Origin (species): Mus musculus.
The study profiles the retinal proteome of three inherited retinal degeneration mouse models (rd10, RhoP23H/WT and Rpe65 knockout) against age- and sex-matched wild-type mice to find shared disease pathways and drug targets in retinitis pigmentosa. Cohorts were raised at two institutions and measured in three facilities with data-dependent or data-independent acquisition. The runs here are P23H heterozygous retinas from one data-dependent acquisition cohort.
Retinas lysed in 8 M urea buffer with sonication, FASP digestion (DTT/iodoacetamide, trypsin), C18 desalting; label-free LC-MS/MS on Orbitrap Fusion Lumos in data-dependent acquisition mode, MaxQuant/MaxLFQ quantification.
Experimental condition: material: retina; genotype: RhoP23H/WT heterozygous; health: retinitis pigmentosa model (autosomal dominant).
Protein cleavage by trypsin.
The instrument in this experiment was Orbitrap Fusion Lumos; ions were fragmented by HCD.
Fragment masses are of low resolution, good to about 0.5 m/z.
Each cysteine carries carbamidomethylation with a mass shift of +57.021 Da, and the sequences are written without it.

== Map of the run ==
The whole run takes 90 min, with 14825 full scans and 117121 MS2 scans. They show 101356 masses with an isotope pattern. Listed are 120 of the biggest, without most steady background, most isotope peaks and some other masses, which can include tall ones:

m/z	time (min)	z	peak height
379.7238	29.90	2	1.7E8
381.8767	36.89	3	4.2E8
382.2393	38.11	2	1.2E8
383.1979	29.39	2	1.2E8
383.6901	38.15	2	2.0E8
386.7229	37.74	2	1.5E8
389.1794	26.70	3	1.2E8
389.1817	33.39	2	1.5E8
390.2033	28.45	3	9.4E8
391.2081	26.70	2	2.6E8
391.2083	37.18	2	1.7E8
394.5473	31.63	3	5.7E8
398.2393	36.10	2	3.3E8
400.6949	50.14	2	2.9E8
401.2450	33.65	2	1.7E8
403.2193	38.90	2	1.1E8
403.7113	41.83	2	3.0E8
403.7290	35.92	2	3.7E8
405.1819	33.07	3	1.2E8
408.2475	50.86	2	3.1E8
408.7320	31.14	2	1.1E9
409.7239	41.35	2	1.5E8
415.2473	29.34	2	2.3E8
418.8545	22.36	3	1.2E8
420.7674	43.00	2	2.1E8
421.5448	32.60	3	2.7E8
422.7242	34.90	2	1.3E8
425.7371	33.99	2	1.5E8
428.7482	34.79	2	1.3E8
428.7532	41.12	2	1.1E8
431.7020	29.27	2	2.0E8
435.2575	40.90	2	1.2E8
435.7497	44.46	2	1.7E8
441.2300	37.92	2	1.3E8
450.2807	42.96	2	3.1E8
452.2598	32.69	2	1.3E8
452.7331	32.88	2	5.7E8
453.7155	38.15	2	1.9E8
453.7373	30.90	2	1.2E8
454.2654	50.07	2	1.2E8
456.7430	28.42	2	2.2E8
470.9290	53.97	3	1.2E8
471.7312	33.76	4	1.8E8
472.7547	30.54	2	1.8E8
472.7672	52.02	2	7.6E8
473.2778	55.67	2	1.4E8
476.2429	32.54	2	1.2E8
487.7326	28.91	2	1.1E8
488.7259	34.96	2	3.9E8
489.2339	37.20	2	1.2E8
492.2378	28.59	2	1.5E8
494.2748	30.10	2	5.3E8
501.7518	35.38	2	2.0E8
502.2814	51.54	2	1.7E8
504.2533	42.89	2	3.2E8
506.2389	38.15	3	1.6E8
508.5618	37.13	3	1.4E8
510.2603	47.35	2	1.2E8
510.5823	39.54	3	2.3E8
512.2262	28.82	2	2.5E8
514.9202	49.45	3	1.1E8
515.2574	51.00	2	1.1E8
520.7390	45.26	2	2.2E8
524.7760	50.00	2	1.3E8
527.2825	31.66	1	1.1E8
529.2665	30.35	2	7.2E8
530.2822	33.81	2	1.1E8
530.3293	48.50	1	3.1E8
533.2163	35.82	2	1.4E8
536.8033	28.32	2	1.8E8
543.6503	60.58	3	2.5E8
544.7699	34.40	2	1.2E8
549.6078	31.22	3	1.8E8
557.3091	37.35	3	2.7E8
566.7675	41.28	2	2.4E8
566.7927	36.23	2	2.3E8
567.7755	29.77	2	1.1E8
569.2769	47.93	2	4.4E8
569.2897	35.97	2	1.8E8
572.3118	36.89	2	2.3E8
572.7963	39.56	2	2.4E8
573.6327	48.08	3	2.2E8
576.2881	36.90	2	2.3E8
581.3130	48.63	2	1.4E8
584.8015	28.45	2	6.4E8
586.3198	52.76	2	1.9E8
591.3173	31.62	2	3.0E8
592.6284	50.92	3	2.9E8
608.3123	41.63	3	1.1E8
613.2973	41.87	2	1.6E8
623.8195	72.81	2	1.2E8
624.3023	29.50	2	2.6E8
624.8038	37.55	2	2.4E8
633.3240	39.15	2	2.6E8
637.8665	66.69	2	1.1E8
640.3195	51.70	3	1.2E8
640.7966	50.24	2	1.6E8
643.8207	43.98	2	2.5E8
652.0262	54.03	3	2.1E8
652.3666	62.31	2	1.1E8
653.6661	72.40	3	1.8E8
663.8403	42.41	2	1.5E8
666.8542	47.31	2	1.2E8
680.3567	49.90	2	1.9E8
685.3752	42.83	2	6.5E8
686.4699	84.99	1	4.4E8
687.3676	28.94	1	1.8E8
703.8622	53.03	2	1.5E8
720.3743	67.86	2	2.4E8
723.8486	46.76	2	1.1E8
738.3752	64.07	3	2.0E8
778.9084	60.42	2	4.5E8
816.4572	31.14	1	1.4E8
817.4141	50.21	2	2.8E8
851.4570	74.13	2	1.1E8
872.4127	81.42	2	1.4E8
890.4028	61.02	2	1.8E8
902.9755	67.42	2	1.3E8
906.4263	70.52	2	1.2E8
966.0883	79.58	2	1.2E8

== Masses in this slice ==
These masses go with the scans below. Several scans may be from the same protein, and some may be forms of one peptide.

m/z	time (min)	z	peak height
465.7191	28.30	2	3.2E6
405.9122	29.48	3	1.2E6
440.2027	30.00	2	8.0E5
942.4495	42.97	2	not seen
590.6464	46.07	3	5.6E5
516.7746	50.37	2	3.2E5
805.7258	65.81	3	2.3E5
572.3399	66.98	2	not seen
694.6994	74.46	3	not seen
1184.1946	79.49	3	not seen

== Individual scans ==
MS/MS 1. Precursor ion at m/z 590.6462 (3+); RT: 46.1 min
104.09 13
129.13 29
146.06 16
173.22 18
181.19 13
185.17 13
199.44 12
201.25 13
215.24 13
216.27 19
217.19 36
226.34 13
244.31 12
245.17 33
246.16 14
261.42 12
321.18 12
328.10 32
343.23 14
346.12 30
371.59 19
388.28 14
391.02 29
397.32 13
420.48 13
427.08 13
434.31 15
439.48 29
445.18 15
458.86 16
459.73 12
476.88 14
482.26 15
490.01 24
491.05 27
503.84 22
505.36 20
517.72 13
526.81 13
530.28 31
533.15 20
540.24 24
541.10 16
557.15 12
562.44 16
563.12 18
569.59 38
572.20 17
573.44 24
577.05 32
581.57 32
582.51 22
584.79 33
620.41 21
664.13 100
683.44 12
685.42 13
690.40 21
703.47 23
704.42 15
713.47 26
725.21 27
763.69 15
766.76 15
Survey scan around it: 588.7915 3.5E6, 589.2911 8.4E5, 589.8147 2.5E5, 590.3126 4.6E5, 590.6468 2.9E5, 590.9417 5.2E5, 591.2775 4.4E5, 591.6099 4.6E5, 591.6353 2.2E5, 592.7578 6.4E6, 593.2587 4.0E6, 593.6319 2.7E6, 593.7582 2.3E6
Top candidate: TSTTTKASNAAKASTTTK
Confidence: 45%
Lower-ranked matches: something unlisted [55%]
Source protein: Beta-defensin 22 (Defb22, Q8BVC1), if the peptide is right
Marked peaks: 129.13 -> y1-H2O, 482.26 -> b10++, 517.72 -> b11++, 540.24 -> y11++, 581.57 -> b12++, 584.79 -> prec-H2O+++, 620.41 -> b6, 690.40 -> y14++

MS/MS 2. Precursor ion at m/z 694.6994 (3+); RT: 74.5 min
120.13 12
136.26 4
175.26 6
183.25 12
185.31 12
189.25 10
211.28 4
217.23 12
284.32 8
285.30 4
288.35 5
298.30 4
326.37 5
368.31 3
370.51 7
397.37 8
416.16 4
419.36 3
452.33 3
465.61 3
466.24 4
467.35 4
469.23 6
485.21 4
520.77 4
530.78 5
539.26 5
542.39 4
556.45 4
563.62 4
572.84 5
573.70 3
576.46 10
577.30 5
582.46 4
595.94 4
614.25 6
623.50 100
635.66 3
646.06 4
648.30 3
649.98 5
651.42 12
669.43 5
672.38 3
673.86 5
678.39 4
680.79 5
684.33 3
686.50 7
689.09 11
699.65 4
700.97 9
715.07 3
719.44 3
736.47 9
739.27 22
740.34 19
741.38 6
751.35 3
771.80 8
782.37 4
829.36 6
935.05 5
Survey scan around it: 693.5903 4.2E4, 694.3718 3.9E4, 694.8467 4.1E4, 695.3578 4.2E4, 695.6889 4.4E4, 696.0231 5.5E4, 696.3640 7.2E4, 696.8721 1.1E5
Top candidate: IAVIGQSLFGQEVYCQLR isolated at M+1
Confidence: 80%
Lower-ranked matches: IAVIGQSLFGQ(deam)EVYCQLR [5%]
Source protein: Cytosolic 10-formyltetrahydrofolate dehydrogenase (Aldh1l1, Q8R0Y6)
Marked peaks for the leading candidate: 120.13 -> imm. F, 136.26 -> imm. Y, 175.26 -> y1, 185.31 -> b2, 284.32 -> b3, 288.35 -> y2, 397.37 -> b4, 576.46 -> y4, 577.30 -> y4 M+1, 582.46 -> b6, 651.42 -> b7-H2O, 669.43 -> b7, 739.27 -> y5

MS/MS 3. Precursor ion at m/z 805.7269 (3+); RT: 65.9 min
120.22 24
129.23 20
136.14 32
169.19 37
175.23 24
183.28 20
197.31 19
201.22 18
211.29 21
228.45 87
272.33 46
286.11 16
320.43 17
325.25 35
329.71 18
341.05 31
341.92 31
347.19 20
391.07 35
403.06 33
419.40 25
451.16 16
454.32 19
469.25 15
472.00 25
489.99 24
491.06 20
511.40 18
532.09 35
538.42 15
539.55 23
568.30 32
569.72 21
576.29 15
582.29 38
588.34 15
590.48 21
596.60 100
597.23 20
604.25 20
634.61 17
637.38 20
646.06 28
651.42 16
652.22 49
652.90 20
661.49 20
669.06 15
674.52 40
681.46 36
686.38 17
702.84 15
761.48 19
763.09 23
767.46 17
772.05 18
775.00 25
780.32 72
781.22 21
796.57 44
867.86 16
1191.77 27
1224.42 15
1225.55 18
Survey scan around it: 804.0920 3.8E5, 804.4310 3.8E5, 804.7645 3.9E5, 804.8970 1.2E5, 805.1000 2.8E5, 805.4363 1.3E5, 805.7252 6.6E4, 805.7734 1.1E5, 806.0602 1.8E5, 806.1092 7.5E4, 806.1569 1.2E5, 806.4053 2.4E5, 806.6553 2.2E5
Top candidate: LDDGHLNN(deam)SLGSPVQADVYFPR
Confidence: 45%
Lower-ranked matches: LDDGHLN(deam)NSLGSPVQADVYFPR [35%]; something unlisted [20%]
Source protein: Galectin-related protein (Lgalsl, Q8VED9), if the peptide is right
Marked peaks for the leading candidate: 120.22 -> imm. F, 136.14 -> imm. Y, 175.23 -> y1, 201.22 -> a2, 211.29 -> b2-H2O, 272.33 -> y2, 419.40 -> y3, 538.42 -> b5, 569.72 -> b11++, 582.29 -> y4, 596.60 -> y10++, 651.42 -> b6, 661.49 -> b13++, 681.46 -> y5, 775.00 -> b15++, 796.57 -> y6, 1191.77 -> y10

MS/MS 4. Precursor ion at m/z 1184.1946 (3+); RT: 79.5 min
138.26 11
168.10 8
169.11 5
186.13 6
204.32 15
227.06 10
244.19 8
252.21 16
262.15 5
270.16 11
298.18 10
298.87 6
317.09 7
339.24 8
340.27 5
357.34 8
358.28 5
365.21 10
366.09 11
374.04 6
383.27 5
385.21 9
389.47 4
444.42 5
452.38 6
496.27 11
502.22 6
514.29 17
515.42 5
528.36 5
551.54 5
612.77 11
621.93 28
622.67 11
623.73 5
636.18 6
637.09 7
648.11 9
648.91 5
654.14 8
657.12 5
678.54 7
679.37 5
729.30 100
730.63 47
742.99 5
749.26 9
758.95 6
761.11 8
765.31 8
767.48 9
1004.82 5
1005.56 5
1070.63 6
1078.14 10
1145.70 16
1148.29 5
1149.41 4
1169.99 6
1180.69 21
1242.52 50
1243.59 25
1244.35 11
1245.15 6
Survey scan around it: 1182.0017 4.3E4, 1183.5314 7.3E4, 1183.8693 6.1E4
Top candidate: DSDSGDALCDLYVEPEASPATLPATEDPPCLSR isolated at M+2
Confidence: 90%
Source protein: APC membrane recruitment protein 2 (Amer2, Q8CCJ4)
Marked peaks: 244.19 -> y2-H2O, 262.15 -> y2, 365.21 -> y6++, 621.93 -> y11++, 648.11 -> b7, 729.30 -> y6, 761.11 -> b8, 1242.52 -> y11, 1243.59 -> y11 M+1

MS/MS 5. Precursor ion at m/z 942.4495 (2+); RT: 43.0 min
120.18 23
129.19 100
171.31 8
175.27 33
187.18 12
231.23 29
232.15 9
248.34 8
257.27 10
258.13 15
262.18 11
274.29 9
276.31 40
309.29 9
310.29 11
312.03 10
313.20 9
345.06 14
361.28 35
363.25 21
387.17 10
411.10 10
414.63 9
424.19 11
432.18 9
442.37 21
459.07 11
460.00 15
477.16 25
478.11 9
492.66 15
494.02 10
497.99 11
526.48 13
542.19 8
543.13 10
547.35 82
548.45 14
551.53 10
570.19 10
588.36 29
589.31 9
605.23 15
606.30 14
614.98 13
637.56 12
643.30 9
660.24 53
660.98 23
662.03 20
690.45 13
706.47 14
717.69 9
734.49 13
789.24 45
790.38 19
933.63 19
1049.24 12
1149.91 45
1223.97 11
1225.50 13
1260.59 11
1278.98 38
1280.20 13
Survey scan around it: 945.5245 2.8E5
Top candidate: KFSNQETCVEIGESVR isolated at M+1
Confidence: 85%
Lower-ranked matches: something unlisted [15%]
Source protein: Ribose-phosphate pyrophosphokinase 1 (Prps1, Q9D7G0)
Marked peaks: 120.18 -> imm. F, 175.27 -> y1, 248.34 -> a2, 257.27 -> y2-NH3, 258.13 -> b2-H2O, 274.29 -> y2, 276.31 -> b2, 361.28 -> y3, 363.25 -> b3, 477.16 -> b4, 478.11 -> b4 M+1, 547.35 -> y5, 548.45 -> y5 M+1, 588.36 -> b5-NH3, 589.31 -> b5-NH3 M+1, 605.23 -> b5, 660.24 -> y6, 706.47 -> a6, 734.49 -> b6, 789.24 -> y7, 790.38 -> y7 M+1, 1149.91 -> y10, 1260.59 -> y11-H2O, 1278.98 -> y11

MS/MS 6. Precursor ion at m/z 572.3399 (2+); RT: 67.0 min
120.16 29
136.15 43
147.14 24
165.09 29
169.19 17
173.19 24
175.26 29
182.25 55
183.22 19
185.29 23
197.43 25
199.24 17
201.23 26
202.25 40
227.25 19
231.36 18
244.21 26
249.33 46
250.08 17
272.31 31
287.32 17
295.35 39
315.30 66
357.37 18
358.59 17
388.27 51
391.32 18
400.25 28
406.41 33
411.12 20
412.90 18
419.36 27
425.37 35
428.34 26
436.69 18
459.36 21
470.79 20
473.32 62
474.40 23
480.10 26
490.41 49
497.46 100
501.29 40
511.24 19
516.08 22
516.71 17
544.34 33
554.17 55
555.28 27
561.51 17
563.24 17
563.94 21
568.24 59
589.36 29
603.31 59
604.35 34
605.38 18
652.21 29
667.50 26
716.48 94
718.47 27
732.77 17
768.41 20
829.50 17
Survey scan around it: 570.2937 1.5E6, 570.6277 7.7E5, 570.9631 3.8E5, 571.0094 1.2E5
Top candidate: SNLLLLVTDR
Confidence: 99%
Source protein: Voltage-dependent calcium channel subunit alpha-2/delta-4 (Cacna2d4, Q5RJF7)
Marked peaks: 175.26 -> y1, 202.25 -> b2, 287.32 -> a3, 315.30 -> b3, 391.32 -> y3, 428.34 -> b4, 490.41 -> y4, 603.31 -> y5, 716.48 -> y6, 829.50 -> y7

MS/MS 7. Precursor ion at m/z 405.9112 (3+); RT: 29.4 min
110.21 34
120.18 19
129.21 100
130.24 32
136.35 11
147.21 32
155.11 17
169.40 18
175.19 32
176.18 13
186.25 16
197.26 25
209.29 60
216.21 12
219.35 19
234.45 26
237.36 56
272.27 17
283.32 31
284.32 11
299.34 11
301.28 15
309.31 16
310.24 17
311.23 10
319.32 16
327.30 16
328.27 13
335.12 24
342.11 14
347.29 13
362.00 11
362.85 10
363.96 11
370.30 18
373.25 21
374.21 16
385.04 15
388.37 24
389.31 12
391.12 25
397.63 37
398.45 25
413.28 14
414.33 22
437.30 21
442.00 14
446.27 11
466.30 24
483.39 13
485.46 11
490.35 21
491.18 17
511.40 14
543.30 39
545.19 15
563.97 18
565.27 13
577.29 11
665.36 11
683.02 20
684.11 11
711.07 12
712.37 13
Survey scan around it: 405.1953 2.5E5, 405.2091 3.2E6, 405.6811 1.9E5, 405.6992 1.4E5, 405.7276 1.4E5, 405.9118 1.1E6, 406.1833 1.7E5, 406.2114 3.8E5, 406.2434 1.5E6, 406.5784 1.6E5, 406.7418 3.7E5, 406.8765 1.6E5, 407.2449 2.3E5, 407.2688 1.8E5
Top candidate: HVPGPGKPVLSK
Confidence: 99%
Source protein: APC membrane recruitment protein 2 (Amer2, Q8CCJ4)
Marked peaks: 110.21 -> imm. H, 129.21 -> y1-H2O, 147.21 -> y1, 209.29 -> a2, 237.36 -> b2, 347.29 -> y3, 373.25 -> b4-H2O, 413.28 -> y8++, 442.00 -> y9++, 446.27 -> y4, 490.35 -> y10++, 543.30 -> y5

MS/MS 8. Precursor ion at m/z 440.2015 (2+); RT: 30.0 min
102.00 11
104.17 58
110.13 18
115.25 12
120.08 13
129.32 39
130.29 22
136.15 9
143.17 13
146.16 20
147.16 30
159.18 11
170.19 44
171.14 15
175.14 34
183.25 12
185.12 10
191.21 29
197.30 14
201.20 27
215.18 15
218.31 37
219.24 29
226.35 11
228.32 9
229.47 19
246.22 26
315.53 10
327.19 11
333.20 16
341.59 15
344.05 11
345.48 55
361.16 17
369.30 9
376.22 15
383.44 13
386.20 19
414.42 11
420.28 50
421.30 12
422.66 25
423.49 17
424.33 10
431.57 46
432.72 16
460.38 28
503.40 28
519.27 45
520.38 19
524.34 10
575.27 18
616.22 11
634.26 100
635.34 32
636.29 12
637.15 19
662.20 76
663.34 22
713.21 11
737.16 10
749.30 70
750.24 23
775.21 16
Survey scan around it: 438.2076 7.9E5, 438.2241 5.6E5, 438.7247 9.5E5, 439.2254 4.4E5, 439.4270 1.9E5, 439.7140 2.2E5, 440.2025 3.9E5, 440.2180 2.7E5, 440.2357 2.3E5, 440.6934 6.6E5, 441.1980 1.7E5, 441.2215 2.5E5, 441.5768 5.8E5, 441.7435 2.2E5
Top candidate: NMDVSSAR
Confidence: 99%
Source protein: Guanylate-binding protein 2 (Gbp2, Q9Z0E6)
Marked peaks: 104.17 -> imm. M, 175.14 -> y1, 246.22 -> y2 or b2, 333.20 -> y3 or a3, 344.05 -> b3-NH3, 361.16 -> b3, 383.44 -> y7++, 420.28 -> y4, 421.30 -> y4 M+1, 431.57 -> prec-H2O++, 519.27 -> y5, 520.38 -> y5 M+1, 634.26 -> y6 or b6

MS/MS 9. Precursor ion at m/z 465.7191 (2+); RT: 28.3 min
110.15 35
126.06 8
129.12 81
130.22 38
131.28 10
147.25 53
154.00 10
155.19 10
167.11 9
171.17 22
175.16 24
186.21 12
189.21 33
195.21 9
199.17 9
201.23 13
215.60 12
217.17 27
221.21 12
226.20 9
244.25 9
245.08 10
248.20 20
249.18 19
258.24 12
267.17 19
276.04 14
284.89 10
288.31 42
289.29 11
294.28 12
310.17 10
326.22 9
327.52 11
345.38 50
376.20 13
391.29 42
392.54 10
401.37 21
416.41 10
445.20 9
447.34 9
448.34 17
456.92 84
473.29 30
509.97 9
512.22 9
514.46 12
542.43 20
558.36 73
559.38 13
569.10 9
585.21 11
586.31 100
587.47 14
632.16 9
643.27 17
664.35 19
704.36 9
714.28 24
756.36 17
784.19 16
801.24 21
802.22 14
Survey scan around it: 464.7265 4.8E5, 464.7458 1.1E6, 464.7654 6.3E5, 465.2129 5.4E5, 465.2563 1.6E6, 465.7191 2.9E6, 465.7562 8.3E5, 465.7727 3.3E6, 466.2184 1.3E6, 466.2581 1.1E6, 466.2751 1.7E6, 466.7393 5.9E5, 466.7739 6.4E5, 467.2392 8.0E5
Top candidate: EASGAGDAPR
Confidence: 95%
Source protein: WD repeat-containing protein 90 (Wdr90, Q6ZPG2)
Marked peaks: 175.16 -> y1, 201.23 -> b2, 258.24 -> y5++, 288.31 -> b3, 326.22 -> y3-NH3, 345.38 -> b4, 401.37 -> y9++, 416.41 -> b5, 456.92 -> prec-H2O++, 473.29 -> b6, 586.31 -> y6, 587.47 -> y6 M+1, 643.27 -> y7, 756.36 -> b9, 801.24 -> y9

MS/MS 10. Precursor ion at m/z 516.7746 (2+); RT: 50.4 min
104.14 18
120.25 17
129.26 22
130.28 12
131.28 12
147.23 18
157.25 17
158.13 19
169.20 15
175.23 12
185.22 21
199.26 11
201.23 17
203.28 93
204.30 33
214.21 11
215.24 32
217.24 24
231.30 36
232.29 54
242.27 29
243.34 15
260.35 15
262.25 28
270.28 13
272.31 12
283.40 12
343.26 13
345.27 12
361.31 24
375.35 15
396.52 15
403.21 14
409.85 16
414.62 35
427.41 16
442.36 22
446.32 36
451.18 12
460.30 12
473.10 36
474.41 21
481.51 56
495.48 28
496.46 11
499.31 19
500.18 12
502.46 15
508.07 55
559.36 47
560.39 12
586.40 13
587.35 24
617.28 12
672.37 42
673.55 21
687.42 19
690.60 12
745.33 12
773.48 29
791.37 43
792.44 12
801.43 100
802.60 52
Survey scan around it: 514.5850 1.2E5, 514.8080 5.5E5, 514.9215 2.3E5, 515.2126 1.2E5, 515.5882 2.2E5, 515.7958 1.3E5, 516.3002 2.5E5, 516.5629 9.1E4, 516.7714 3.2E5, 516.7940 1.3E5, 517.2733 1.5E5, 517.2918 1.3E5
Top candidate: ACELLAIDK
Confidence: 99%
Source protein: DNA fragmentation factor subunit alpha (Dffa, O54786)
Marked peaks: 129.26 -> y1-H2O, 147.23 -> y1, 214.21 -> b2-H2O, 232.29 -> b2, 262.25 -> y2, 343.26 -> b3-H2O, 361.31 -> b3, 375.35 -> y3, 446.32 -> y4, 474.41 -> b4, 481.51 -> y8++, 508.07 -> prec-H2O++, 559.36 -> y5, 560.39 -> y5 M+1, 587.35 -> b5, 672.37 -> y6, 673.55 -> y6 M+1, 801.43 -> y7, 802.60 -> y7 M+1

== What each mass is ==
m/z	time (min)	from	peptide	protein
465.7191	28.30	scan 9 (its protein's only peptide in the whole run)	EASGAGDAPR	Wdr90 (rests on one peptide)
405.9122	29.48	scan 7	HVPGPGKPVLSK	Amer2
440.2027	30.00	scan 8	NMDVSSAR	Gbp2
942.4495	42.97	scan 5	KFSNQETCVEIGESVR isolated at M+1	Prps1
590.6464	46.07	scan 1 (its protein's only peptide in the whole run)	TSTTTKASNAAKASTTTK (only a guess)	Defb22, if the peptide is right (rests on one peptide)
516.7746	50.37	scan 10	ACELLAIDK	Dffa
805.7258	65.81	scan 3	LDDGHLNN(deam)SLGSPVQADVYFPR (only a guess)	Lgalsl, if the peptide is right
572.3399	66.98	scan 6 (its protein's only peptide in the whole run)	SNLLLLVTDR	Cacna2d4 (rests on one peptide)
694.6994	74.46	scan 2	IAVIGQSLFGQEVYCQLR isolated at M+1 (uncertain)	Aldh1l1
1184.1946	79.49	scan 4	DSDSGDALCDLYVEPEASPATLPATEDPPCLSR isolated at M+2	Amer2

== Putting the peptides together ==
- Scans 4 and 7: 2 peptides of APC membrane recruitment protein 2 (Amer2, Q8CCJ4). These scans cover residues 400-411 and 552-584 of its 672 residues.